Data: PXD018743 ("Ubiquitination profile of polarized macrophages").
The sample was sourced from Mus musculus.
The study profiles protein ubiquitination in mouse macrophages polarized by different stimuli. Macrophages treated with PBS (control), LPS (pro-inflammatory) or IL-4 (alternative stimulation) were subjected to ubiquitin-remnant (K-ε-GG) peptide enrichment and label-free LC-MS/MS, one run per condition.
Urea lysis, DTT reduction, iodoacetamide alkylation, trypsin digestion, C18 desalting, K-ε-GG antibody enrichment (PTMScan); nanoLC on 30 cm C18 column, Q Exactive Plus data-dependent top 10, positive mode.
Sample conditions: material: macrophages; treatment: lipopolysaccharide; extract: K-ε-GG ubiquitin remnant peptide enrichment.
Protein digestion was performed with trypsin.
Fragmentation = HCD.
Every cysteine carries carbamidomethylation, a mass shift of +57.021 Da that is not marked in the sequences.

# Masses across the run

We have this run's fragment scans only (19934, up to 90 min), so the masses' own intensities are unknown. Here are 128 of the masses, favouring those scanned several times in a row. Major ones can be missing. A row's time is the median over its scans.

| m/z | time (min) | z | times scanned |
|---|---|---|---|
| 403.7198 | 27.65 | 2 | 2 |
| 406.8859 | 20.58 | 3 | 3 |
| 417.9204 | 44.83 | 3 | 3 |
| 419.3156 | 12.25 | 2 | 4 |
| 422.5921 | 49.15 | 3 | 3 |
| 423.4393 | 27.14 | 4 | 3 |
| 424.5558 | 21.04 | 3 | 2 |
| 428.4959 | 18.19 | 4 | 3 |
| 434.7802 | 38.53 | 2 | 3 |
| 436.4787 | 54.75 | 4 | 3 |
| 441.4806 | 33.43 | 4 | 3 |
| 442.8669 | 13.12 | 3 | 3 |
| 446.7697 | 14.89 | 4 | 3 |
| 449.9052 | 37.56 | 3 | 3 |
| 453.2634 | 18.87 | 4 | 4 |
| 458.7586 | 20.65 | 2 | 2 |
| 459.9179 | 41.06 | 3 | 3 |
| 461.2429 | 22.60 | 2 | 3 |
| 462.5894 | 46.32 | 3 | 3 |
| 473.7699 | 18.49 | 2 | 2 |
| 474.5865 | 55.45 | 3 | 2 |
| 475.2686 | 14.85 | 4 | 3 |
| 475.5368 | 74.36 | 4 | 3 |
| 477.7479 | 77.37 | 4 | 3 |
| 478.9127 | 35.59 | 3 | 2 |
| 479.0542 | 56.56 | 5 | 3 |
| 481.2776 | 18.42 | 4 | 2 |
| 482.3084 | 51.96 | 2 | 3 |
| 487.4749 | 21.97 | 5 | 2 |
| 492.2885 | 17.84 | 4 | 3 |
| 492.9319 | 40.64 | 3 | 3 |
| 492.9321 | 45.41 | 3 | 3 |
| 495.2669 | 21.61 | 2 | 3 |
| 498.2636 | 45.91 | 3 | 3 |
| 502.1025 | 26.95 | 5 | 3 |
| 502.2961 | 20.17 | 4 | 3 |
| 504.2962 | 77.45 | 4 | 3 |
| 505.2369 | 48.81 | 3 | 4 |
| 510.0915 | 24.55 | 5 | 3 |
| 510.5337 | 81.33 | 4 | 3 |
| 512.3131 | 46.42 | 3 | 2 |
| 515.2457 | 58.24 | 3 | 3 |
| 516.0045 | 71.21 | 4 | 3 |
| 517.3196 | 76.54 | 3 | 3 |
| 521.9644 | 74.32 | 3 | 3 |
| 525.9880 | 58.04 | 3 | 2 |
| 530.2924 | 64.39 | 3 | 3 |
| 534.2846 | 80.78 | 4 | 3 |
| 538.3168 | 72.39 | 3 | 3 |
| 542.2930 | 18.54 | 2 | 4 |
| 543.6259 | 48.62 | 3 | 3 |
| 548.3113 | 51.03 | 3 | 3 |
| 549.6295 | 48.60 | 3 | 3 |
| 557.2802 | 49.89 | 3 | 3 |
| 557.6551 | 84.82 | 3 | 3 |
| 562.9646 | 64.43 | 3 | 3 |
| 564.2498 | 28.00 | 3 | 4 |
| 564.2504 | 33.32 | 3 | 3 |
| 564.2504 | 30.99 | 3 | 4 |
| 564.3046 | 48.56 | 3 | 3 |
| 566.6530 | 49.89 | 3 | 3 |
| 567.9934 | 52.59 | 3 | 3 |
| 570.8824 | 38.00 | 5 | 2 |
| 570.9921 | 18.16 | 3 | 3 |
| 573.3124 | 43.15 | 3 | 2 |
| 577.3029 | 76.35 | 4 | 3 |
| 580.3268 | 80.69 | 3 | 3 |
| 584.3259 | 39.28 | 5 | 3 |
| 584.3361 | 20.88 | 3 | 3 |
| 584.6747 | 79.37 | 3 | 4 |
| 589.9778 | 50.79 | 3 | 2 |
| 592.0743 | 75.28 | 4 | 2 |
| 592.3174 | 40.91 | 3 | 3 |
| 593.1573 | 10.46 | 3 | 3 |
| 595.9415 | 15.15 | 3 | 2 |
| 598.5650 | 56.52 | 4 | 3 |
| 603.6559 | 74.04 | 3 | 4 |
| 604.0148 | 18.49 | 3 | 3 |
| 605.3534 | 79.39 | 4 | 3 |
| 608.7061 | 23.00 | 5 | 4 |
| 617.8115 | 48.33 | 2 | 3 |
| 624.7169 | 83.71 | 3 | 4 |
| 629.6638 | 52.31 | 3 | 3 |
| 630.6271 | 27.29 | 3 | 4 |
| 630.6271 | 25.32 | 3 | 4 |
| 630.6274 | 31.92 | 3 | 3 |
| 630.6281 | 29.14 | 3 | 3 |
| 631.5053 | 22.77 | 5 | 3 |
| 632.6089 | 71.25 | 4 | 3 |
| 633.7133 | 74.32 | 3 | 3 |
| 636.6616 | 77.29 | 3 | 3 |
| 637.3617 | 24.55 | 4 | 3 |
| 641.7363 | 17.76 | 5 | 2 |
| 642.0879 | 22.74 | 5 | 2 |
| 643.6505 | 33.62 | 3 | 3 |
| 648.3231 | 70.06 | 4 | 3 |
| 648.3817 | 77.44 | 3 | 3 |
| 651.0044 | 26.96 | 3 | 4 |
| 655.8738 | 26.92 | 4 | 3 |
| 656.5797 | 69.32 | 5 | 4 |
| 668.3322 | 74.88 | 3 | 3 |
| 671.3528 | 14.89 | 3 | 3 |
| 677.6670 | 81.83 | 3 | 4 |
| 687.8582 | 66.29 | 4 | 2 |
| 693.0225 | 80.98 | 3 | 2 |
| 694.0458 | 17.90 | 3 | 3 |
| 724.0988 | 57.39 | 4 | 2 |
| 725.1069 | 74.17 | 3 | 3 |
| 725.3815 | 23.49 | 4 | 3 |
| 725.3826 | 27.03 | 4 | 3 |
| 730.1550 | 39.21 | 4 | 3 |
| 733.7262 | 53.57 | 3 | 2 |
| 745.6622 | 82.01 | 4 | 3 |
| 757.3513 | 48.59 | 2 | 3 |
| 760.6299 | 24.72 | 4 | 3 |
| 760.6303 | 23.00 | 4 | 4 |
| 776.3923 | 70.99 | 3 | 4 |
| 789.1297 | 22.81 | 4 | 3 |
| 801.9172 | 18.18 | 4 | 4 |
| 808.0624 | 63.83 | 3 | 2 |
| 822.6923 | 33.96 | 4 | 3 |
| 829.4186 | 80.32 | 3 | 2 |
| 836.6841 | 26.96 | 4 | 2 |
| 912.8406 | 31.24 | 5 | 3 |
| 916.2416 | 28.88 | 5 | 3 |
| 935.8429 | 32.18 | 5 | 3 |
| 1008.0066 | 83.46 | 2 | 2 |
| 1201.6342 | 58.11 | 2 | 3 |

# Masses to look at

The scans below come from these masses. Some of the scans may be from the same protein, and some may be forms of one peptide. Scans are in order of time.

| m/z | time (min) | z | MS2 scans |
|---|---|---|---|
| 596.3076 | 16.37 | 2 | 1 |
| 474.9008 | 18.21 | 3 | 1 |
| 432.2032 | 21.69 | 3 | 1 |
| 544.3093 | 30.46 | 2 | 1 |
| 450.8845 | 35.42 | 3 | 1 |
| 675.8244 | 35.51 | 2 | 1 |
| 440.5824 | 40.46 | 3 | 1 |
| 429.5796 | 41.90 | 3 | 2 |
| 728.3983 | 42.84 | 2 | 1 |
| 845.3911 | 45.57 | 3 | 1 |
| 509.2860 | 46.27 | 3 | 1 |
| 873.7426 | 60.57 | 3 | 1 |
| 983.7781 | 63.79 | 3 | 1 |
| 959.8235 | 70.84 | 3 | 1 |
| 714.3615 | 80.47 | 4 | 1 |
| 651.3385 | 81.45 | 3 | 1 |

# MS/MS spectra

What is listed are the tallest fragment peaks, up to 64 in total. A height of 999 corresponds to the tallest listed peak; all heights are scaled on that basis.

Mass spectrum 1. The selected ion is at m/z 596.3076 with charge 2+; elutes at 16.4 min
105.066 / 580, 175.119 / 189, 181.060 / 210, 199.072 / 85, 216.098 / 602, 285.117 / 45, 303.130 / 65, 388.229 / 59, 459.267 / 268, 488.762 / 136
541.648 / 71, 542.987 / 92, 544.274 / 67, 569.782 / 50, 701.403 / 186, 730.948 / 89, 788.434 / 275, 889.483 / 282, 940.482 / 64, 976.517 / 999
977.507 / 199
Proposed sequence: SQSTSK[GG]ANVR, 0.99
Source protein: Folliculin-interacting protein 2 (Fnip2, Q80TD3)
Annotation: 175.119 [y1+], 199.072 [b2-NH3+], 216.098 [b2+], 285.117 [b3-H2O+], 303.130 [b3+], 388.229 [y3+], 459.267 [y4+], 488.762 [y8++], 544.274 [y9-NH3++], 701.403 [y5+], 788.434 [y6+], 889.483 [y7+], 976.517 [y8+]

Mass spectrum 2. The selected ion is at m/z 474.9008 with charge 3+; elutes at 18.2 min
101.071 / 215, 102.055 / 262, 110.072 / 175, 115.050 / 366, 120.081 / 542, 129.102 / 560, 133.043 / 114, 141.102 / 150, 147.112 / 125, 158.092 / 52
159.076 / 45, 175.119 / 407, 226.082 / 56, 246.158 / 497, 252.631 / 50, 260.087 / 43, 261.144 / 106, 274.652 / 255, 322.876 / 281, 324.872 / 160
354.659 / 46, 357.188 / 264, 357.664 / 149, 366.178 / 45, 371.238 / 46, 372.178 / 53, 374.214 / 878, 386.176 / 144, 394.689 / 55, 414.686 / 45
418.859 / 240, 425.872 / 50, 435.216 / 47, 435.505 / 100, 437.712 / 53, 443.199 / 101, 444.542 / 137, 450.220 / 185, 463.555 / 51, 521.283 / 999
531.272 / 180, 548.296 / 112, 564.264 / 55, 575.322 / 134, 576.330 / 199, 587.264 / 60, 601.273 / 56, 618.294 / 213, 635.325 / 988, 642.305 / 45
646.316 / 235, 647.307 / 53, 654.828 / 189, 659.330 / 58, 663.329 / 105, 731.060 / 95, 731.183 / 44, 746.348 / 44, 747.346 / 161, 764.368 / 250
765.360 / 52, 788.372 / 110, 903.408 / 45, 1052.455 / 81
Proposed sequence: KK[GG]CQENFQAR, 0.95
Source protein: Serine protease FAM111A (Fam111a, Q9D2L9)
Annotation: 101.071 [immonium Q], 102.055 [immonium E], 120.081 [immonium F], 133.043 [immonium C(cam)], 158.092 [y1-NH3+], 175.119 [y1+], 246.158 [y2+], 252.631 [y4-NH3++], 261.144 [y4++], 357.188 [y3-NH3+], 371.238 [b2+], 374.214 [y3+], 386.176 [b5-NH3++], 394.689 [b5++], 437.712 [y7-H2O++], 443.199 [b6-NH3++], 521.283 [y4+], 531.272 [b3+], 618.294 [y5-NH3+], 635.325 [y5+], 642.305 [b4-NH3+], 659.330 [b4+], 747.346 [y6-NH3+], 764.368 [y6+], 788.372 [b5+], 1052.455 [y8+]

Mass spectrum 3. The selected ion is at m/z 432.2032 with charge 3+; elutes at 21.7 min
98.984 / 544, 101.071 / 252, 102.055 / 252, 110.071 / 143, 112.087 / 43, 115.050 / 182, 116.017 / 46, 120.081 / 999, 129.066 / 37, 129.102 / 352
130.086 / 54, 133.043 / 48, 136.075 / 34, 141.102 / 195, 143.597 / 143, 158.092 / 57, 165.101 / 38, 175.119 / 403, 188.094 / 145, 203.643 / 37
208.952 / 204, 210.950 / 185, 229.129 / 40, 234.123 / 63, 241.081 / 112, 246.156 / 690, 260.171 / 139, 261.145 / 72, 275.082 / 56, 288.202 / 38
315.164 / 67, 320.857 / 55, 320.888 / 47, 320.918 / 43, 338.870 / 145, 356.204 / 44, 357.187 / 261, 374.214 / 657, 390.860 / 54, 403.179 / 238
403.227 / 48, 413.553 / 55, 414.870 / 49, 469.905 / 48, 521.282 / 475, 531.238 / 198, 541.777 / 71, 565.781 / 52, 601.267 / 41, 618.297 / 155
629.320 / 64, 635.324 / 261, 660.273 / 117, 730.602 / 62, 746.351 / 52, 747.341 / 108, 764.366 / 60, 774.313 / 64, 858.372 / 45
Against scan 2, this peptide measures about 128.09 Da lighter. Recurring here: scan 2's y1+, y2+, y3+, y4+, y4++, y5+ and y6+. Shifted by that mass: that scan's b3+ to 403.179 (b2+ here), b4+ to 531.238 (b3+ here), b5+ to 660.273 (b4+ here).
Proposed sequence: K[GG]CQENFQAR, 0.99
Source protein: Serine protease FAM111A (Fam111a, Q9D2L9)
Annotation: 101.071 [immonium Q], 102.055 [immonium E], 112.087 [immonium R-NH3], 120.081 [immonium F], 133.043 [immonium C(cam)], 158.092 [y1-NH3+], 175.119 [y1+], 229.129 [y2-NH3+], 246.156 [y2+], 261.145 [y4++], 356.204 [y3-H2O+], 357.187 [y3-NH3+], 374.214 [y3+], 403.179 [b2+], 521.282 [y4+], 531.238 [b3+], 618.297 [y5-NH3+], 635.324 [y5+], 660.273 [b4+], 746.351 [y6-H2O+], 747.341 [y6-NH3+], 764.366 [y6+], 774.313 [b5+]

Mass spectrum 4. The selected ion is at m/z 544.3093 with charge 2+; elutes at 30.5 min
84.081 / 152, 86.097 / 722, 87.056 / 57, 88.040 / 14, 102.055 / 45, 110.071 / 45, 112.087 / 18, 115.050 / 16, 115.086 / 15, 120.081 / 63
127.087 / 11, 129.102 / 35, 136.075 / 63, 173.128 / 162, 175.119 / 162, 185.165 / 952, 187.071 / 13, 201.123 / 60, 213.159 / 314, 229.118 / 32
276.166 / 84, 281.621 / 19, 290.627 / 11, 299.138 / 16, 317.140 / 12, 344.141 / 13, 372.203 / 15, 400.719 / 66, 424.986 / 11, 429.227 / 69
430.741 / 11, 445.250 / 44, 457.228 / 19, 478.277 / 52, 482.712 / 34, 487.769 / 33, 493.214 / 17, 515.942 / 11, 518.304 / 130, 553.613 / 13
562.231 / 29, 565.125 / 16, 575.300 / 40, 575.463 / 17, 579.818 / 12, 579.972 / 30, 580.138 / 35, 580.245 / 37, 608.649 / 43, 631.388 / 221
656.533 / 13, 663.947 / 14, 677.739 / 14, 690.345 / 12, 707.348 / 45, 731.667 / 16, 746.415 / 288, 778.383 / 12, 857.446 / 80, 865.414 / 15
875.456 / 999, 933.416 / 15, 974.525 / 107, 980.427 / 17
Proposed sequence: LVEDLK[GG]TR, 0.95
Source protein: Glutamate dehydrogenase 1, mitochondrial (Glud1, P26443) (or a close relative)
Annotation: 86.097 [immonium L/I], 88.040 [immonium D], 102.055 [immonium E], 112.087 [immonium R-NH3], 175.119 [y1+], 185.165 [a2+], 201.123 [int(VE-CO)], 213.159 [b2+], 229.118 [int(VE)], 276.166 [y2+], 429.227 [y6-H2O++], 457.228 [b4+], 487.769 [y7++], 518.304 [y3+], 631.388 [y4+], 746.415 [y5+], 857.446 [y6-H2O+], 875.456 [y6+], 974.525 [y7+]

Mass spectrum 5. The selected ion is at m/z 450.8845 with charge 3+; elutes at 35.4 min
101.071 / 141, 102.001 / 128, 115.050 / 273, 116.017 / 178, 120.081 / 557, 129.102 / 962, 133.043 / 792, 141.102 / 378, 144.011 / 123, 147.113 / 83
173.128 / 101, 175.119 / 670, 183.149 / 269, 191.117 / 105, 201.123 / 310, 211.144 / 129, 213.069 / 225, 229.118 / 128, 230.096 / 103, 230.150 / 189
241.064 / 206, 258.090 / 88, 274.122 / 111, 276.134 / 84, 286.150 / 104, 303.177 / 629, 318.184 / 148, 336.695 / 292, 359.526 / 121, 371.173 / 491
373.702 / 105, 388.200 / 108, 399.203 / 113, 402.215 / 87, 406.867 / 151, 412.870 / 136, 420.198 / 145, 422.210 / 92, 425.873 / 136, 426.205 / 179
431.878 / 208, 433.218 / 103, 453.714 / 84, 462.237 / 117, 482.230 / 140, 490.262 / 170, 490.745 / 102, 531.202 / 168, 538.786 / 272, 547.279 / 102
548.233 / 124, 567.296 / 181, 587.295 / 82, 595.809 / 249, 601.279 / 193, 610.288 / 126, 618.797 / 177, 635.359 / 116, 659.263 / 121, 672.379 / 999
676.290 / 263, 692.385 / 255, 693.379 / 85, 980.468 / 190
Proposed sequence: CPLCQK[GG]FQR, 0.99
Source protein: Protein CNPPD1 (Cnppd1, Q8K158)
Annotation: 101.071 [immonium Q], 120.081 [immonium F], 133.043 [a1+], 175.119 [y1+], 230.096 [a2+], 258.090 [b2+], 286.150 [y2-NH3+], 303.177 [y2+], 371.173 [b3+], 402.215 [y5-NH3++], 433.218 [y3-NH3+], 482.230 [y6-NH3++], 490.745 [y6++], 531.202 [b4+], 547.279 [y7++], 587.295 [y8-NH3++], 595.809 [y8++], 659.263 [b5+], 692.385 [y4+], 980.468 [y6+]

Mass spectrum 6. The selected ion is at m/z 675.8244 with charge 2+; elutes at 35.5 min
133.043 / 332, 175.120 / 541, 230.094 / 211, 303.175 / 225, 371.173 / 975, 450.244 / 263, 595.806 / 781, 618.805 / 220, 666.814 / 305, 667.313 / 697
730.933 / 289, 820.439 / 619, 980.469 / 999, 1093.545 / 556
The same neutral mass as scan 5, at another charge and at about the same time. The peaks in common include scan 5's b3+, y1+, y2+, y6+ and y8++.
Proposed sequence: CPLCQK[GG]FQR, 0.99
Source protein: Protein CNPPD1 (Cnppd1, Q8K158)
Annotation: 133.043 [a1+], 175.120 [y1+], 230.094 [a2+], 303.175 [y2+], 371.173 [b3+], 450.244 [y3+], 595.806 [y8++], 666.814 [p-H2O++], 667.313 [p-NH3++], 820.439 [y5+], 980.469 [y6+], 1093.545 [y7+]

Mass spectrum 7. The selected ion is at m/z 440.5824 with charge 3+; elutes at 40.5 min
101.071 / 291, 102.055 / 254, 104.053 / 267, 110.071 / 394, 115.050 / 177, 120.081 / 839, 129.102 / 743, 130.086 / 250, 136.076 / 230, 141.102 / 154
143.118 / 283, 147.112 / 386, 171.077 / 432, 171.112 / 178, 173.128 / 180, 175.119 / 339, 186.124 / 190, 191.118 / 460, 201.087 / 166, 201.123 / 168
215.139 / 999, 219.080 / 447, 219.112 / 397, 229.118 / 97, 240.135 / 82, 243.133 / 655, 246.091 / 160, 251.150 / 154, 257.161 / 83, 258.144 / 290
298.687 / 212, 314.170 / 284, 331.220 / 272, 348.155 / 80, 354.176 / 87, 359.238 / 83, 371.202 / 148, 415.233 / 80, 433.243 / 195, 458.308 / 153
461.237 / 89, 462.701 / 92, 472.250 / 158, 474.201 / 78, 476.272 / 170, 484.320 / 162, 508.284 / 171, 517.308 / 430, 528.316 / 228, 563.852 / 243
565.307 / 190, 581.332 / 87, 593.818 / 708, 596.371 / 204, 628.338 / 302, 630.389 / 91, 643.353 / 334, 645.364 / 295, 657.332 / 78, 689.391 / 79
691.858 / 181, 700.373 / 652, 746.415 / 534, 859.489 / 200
Proposed sequence: LEAFLTQK[GG]QK, 0.99
Source protein: Dual specificity mitogen-activated protein kinase kinase 1 (Map2k1, P31938)
Annotation: 101.071 [immonium Q], 102.055 [immonium E], 120.081 [immonium F], 129.102 [y1-H2O+], 130.086 [y1-NH3+], 147.112 [y1+], 215.139 [a2+], 243.133 [b2+], 257.161 [y2-H2O+], 258.144 [y2-NH3+], 314.170 [b3+], 348.155 [int(EAF)], 433.243 [a4+], 461.237 [b4+], 472.250 [int(TQK[GG])], 517.308 [y3+], 628.338 [y4-NH3+], 645.364 [y4+], 746.415 [y5+], 859.489 [y6+]

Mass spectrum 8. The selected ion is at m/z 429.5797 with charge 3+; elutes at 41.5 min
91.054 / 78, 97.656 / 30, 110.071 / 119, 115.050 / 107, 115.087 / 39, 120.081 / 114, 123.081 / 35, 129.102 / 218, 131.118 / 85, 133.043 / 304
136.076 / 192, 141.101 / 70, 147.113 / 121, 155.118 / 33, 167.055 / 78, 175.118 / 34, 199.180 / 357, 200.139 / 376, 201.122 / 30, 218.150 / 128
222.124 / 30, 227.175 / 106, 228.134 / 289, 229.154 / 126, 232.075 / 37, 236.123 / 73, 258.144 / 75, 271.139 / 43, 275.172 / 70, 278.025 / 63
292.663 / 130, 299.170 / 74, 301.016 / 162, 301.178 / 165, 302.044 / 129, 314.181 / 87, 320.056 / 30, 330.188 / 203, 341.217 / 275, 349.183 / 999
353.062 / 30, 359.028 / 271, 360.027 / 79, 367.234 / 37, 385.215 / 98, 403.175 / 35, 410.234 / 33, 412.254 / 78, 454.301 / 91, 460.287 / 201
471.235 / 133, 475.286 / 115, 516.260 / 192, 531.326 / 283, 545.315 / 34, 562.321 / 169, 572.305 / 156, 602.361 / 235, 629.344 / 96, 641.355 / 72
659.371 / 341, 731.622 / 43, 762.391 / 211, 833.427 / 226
Proposed sequence: LLNIACAAK[GG]AK, 0.99
Source protein: Rap guanine nucleotide exchange factor 2 (Rapgef2, Q8CHG7)
Annotation: 129.102 [y1-H2O+], 133.043 [immonium C(cam)], 147.113 [y1+], 199.180 [a2+], 200.139 [y2-H2O+], 201.122 [y2-NH3+], 218.150 [y2+], 227.175 [b2+], 299.170 [int(NIA)], 341.217 [b3+], 412.254 [int(LNIA)], 454.301 [b4+], 460.287 [y3+], 531.326 [y4+], 602.361 [y5+], 762.391 [y6+], 833.427 [y7+]

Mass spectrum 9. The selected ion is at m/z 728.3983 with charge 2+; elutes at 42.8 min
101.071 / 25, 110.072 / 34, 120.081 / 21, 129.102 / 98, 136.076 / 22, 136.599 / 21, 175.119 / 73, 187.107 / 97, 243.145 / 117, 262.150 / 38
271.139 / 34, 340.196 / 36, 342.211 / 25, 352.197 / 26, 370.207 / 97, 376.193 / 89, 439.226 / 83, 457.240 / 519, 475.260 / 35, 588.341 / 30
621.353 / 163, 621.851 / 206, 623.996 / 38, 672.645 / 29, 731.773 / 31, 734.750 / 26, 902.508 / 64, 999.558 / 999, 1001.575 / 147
Proposed sequence: DVK[GG]PSNILVNSR, 0.99
Source protein: Dual specificity mitogen-activated protein kinase kinase 1 (Map2k1, P31938) (or a close relative)
Annotation: 175.119 [y1+], 187.107 [a2+], 262.150 [y2+], 340.196 [int(K[GG]P)], 342.211 [y6-H2O++], 376.193 [y3+], 439.226 [b3-H2O+], 457.240 [b3+], 475.260 [y4+], 588.341 [y5+], 621.353 [y10++], 621.851 [y10++ M+1], 902.508 [y8+], 999.558 [y9+]

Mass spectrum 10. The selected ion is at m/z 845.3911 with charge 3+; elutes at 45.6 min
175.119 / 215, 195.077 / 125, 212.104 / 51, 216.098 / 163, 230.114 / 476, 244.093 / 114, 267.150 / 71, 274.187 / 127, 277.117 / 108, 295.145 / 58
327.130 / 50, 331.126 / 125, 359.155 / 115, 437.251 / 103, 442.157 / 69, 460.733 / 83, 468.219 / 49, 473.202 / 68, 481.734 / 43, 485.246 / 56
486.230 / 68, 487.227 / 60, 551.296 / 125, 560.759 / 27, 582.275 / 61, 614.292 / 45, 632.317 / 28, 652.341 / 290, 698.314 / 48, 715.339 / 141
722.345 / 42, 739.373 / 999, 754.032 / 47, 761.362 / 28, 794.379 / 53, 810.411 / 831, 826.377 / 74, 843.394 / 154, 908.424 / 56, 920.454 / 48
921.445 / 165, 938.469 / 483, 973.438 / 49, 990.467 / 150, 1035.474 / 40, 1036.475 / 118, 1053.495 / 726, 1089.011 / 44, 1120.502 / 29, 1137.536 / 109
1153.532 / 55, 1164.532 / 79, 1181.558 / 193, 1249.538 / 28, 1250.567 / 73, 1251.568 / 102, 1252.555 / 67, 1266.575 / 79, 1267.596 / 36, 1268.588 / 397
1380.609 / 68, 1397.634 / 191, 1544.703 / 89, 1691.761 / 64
Proposed sequence: TQENK[GG]QFFESQDQASTNYVR, 0.99
Source protein: Serine protease FAM111A (Fam111a, Q9D2L9)
Annotation: 175.119 [y1+], 212.104 [b2-H2O+], 216.098 [int(SQ)], 230.114 [b2+], 244.093 [int(EN)], 267.150 [int(FF-CO)], 274.187 [y2+], 277.117 [int(FE)], 295.145 [int(FF)], 331.126 [int(SQD)], 359.155 [b3+], 437.251 [y3+], 460.733 [y8-H2O++], 468.219 [int(ENK[GG]-H2O)], 473.202 [b4+], 485.246 [int(NK[GG]Q)], 486.230 [int(ENK[GG])], 487.227 [b7-NH3++], 551.296 [y4+], 560.759 [b8-NH3++], 582.275 [y10-H2O++], 614.292 [int(QENK[GG])], 632.317 [int(NK[GG]QF)], 652.341 [y5+], 698.314 [b5-NH3+], 715.339 [b5+], 722.345 [y6-NH3+], 739.373 [y6+], 810.411 [y7+], 826.377 [b6-NH3+], 843.394 [b6+], 920.454 [y8-H2O+], 921.445 [y8-NH3+], 938.469 [y8+], 973.438 [b7-NH3+], 990.467 [b7+], 1035.474 [y9-H2O+], 1036.475 [y9-NH3+], 1053.495 [y9+], 1120.502 [b8-NH3+], 1137.536 [b8+], 1164.532 [y10-NH3+], 1181.558 [y10+], 1249.538 [b9-NH3+], 1250.567 [y11-H2O+], 1251.568 [y11-NH3+], 1266.575 [b9+], 1268.588 [y11+], 1380.609 [y12-NH3+], 1397.634 [y12+], 1544.703 [y13+], 1691.761 [y14+]

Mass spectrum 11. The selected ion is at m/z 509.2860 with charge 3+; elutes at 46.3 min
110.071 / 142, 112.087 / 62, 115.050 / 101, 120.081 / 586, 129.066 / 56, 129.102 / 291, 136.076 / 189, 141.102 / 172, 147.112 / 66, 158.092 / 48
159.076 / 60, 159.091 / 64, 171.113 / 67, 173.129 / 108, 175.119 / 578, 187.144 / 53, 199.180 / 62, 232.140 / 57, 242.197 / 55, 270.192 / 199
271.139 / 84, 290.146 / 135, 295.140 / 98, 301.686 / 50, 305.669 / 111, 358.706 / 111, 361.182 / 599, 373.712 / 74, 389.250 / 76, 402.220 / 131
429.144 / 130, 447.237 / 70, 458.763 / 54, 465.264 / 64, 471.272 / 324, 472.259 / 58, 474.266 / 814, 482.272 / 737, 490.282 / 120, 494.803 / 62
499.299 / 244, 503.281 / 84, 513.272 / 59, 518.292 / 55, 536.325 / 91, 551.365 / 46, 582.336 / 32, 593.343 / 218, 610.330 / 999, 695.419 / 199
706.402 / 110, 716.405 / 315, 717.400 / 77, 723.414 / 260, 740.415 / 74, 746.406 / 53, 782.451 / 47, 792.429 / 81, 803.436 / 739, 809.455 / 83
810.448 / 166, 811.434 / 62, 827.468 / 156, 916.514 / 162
Proposed sequence: RLPDQLSK[GG]LADR, 0.99
Source protein: Rap guanine nucleotide exchange factor 2 (Rapgef2, Q8CHG7)
Annotation: 112.087 [immonium R-NH3], 158.092 [y1-NH3+], 175.119 [y1+], 242.197 [a2+], 270.192 [b2+], 290.146 [y2+], 305.669 [b5++], 358.706 [y5++], 361.182 [y3+], 402.220 [y6++], 458.763 [y7++], 474.266 [y4+], 482.272 [b4+], 503.281 [p-H2O+++], 582.336 [a5+], 610.330 [b5+], 695.419 [a6+], 716.405 [y5+], 723.414 [b6+], 782.451 [a7+], 792.429 [b7-H2O+], 803.436 [y6+], 810.448 [b7+], 916.514 [y7+]

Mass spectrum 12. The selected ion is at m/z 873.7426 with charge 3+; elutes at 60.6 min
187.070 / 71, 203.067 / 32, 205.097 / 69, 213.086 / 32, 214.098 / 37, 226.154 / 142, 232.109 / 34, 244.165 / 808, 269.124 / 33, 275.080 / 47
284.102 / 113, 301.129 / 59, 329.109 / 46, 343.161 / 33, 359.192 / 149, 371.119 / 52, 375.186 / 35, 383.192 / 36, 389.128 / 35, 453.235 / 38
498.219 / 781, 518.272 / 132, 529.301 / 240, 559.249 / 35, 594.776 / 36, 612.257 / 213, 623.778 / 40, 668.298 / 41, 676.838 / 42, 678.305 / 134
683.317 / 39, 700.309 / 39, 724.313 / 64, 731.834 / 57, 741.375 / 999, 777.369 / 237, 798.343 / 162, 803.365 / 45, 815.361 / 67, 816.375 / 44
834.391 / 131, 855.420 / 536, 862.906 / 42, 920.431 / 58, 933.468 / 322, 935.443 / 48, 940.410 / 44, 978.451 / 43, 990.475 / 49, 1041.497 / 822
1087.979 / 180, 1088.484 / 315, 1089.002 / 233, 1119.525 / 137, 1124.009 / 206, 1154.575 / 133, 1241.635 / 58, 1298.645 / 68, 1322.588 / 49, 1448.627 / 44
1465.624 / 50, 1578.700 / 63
Proposed sequence: FGAK[GG]CVGVGESDGSIWNPDGIDPK, 0.99
Source protein: Glutamate dehydrogenase 1, mitochondrial (Glud1, P26443)
Annotation: 187.070 [int(GE)], 203.067 [int(SD)], 205.097 [b2+], 213.086 [int(PD)], 226.154 [y2-H2O+], 244.165 [y2+], 301.129 [int(WN)], 343.161 [int(GVGE)], 359.192 [y3+], 383.192 [int(PDGI)], 389.128 [int(GESD)], 498.219 [int(PDGID)], 518.272 [b4+], 529.301 [y5+], 594.776 [b11-H2O++], 678.305 [b5+], 724.313 [b14-H2O++], 741.375 [y7+], 777.369 [b6+], 815.361 [y15++], 816.375 [b7-H2O+], 834.391 [b7+], 855.420 [y8+], 933.468 [b8+], 990.475 [b9+], 1041.497 [y9+], 1119.525 [b10+], 1154.575 [y10+], 1241.635 [y11+], 1298.645 [y12+], 1448.627 [b14-NH3+], 1465.624 [b14+], 1578.700 [b15+]

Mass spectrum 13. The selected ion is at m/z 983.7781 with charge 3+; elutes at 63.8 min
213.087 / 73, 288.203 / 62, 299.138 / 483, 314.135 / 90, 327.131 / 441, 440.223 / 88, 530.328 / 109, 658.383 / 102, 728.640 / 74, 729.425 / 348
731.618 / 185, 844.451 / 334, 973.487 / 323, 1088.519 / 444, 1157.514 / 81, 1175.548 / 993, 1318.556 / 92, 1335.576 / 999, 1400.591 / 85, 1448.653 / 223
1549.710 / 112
Proposed sequence: YYLK[GG]NNMETETLCSDEDAQELLR, 0.99
Source protein: Rap guanine nucleotide exchange factor 2 (Rapgef2, Q8CHG7)
Annotation: 288.203 [y2+], 299.138 [a2+], 327.131 [b2+], 440.223 [b3+], 530.328 [y4+], 658.383 [y5+], 729.425 [y6+], 844.451 [y7+], 973.487 [y8+], 1088.519 [y9+], 1175.548 [y10+], 1318.556 [y11-NH3+], 1335.576 [y11+], 1400.591 [b10+], 1448.653 [y12+], 1549.710 [y13+]

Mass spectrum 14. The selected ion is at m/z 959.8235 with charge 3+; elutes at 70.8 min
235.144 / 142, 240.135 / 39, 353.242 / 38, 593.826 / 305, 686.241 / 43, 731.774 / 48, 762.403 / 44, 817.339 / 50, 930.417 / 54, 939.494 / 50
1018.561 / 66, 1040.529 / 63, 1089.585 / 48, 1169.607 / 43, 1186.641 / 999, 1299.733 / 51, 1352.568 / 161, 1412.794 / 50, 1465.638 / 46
Proposed sequence: VYEGSILEADCDILIPAASEK[GG]QLTK, 0.90
Source protein: Glutamate dehydrogenase 1, mitochondrial (Glud1, P26443)
Annotation: 235.144 [a2+], 240.135 [int(PAA)], 593.826 [y10++], 762.403 [b7+], 1018.561 [y8+], 1089.585 [y9+], 1169.607 [y10-NH3+], 1186.641 [y10+], 1299.733 [y11+], 1352.568 [b12+], 1412.794 [y12+], 1465.638 [b13+]

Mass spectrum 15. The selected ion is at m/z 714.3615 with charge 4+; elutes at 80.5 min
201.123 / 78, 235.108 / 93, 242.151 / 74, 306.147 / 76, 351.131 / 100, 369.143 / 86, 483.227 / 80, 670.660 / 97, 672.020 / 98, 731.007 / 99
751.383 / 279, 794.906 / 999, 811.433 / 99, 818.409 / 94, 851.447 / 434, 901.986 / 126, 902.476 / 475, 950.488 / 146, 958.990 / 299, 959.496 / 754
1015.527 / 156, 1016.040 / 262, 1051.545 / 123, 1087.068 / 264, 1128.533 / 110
Proposed sequence: ETSSLYAALN[Deamidated]TLSAVREEVESQK[GG]GR as its M+1 isotope, 0.90
Source protein: Serine protease FAM111A (Fam111a, Q9D2L9)
Annotation: 201.123 [int(SL)], 235.108 [int(YA)], 306.147 [int(YAA)], 751.383 [y12++], 794.906 [y13++], 818.409 [y6+], 851.447 [y14++], 901.986 [y15++], 950.488 [y16-H2O++], 959.496 [y16++], 1016.040 [y17++], 1051.545 [y18++], 1087.068 [y19++]

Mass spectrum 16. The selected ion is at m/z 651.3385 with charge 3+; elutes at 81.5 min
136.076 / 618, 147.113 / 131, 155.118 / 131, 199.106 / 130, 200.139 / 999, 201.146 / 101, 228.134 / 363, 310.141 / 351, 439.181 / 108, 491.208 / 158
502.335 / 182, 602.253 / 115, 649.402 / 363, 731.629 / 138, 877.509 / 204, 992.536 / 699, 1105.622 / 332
Proposed sequence: NIEPTEYIDDLFK[GG]LK, 0.99
Source protein: Rap guanine nucleotide exchange factor 2 (Rapgef2, Q8CHG7)
Annotation: 136.076 [immonium Y], 147.113 [y1+], 199.106 [int(PT)], 200.139 [a2+], 228.134 [b2+], 502.335 [y3+], 649.402 [y4+], 877.509 [y6+], 992.536 [y7+], 1105.622 [y8+]

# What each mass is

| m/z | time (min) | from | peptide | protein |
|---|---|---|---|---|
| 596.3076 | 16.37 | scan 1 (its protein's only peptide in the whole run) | SQSTSK[GG]ANVR | Fnip2 (rests on one peptide) |
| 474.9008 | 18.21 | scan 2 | KK[GG]CQENFQAR | Fam111a |
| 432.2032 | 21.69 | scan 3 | K[GG]CQENFQAR | Fam111a |
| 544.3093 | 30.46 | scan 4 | LVEDLK[GG]TR | Glud1 (or a close relative) |
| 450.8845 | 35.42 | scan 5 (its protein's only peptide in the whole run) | CPLCQK[GG]FQR | Cnppd1 (rests on one peptide) |
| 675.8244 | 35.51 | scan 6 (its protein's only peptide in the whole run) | CPLCQK[GG]FQR | Cnppd1 (rests on one peptide) |
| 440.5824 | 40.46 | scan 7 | LEAFLTQK[GG]QK | Map2k1 |
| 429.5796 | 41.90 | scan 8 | LLNIACAAK[GG]AK | Rapgef2 |
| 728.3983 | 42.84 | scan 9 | DVK[GG]PSNILVNSR | Map2k1 (or a close relative) |
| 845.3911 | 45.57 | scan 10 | TQENK[GG]QFFESQDQASTNYVR | Fam111a |
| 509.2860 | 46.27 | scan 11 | RLPDQLSK[GG]LADR | Rapgef2 |
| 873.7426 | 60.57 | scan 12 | FGAK[GG]CVGVGESDGSIWNPDGIDPK | Glud1 |
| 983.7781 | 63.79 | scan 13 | YYLK[GG]NNMETETLCSDEDAQELLR | Rapgef2 |
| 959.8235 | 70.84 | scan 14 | VYEGSILEADCDILIPAASEK[GG]QLTK | Glud1 |
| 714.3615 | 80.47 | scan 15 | ETSSLYAALN[Deamidated]TLSAVREEVESQK[GG]GR as its M+1 isotope | Fam111a |
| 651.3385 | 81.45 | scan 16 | NIEPTEYIDDLFK[GG]LK | Rapgef2 |

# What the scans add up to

- Scans 2, 3, 10 and 15: 4 peptides of Serine protease FAM111A (Fam111a, Q9D2L9). These scans cover residues 97-121, 161-180 and 493-502 of its 613 residues.
- Scans 4, 12 and 14: 3 peptides of Glutamate dehydrogenase 1, mitochondrial (Glud1, P26443). These scans cover residues 85-92, 323-346 and 366-390 of its 558 residues. 1 of the peptides could also come from a close relative.
- Scans 7 and 9: 2 peptides of Dual specificity mitogen-activated protein kinase kinase 1 (Map2k1, P31938). These scans cover residues 50-59 and 190-201 of its 393 residues. 1 of the peptides could also come from a close relative.
- Scans 8, 11, 13 and 16: 4 peptides of Rap guanine nucleotide exchange factor 2 (Rapgef2, Q8CHG7). These scans cover residues 372-382, 667-678, 685-707 and 735-749 of its 1496 residues.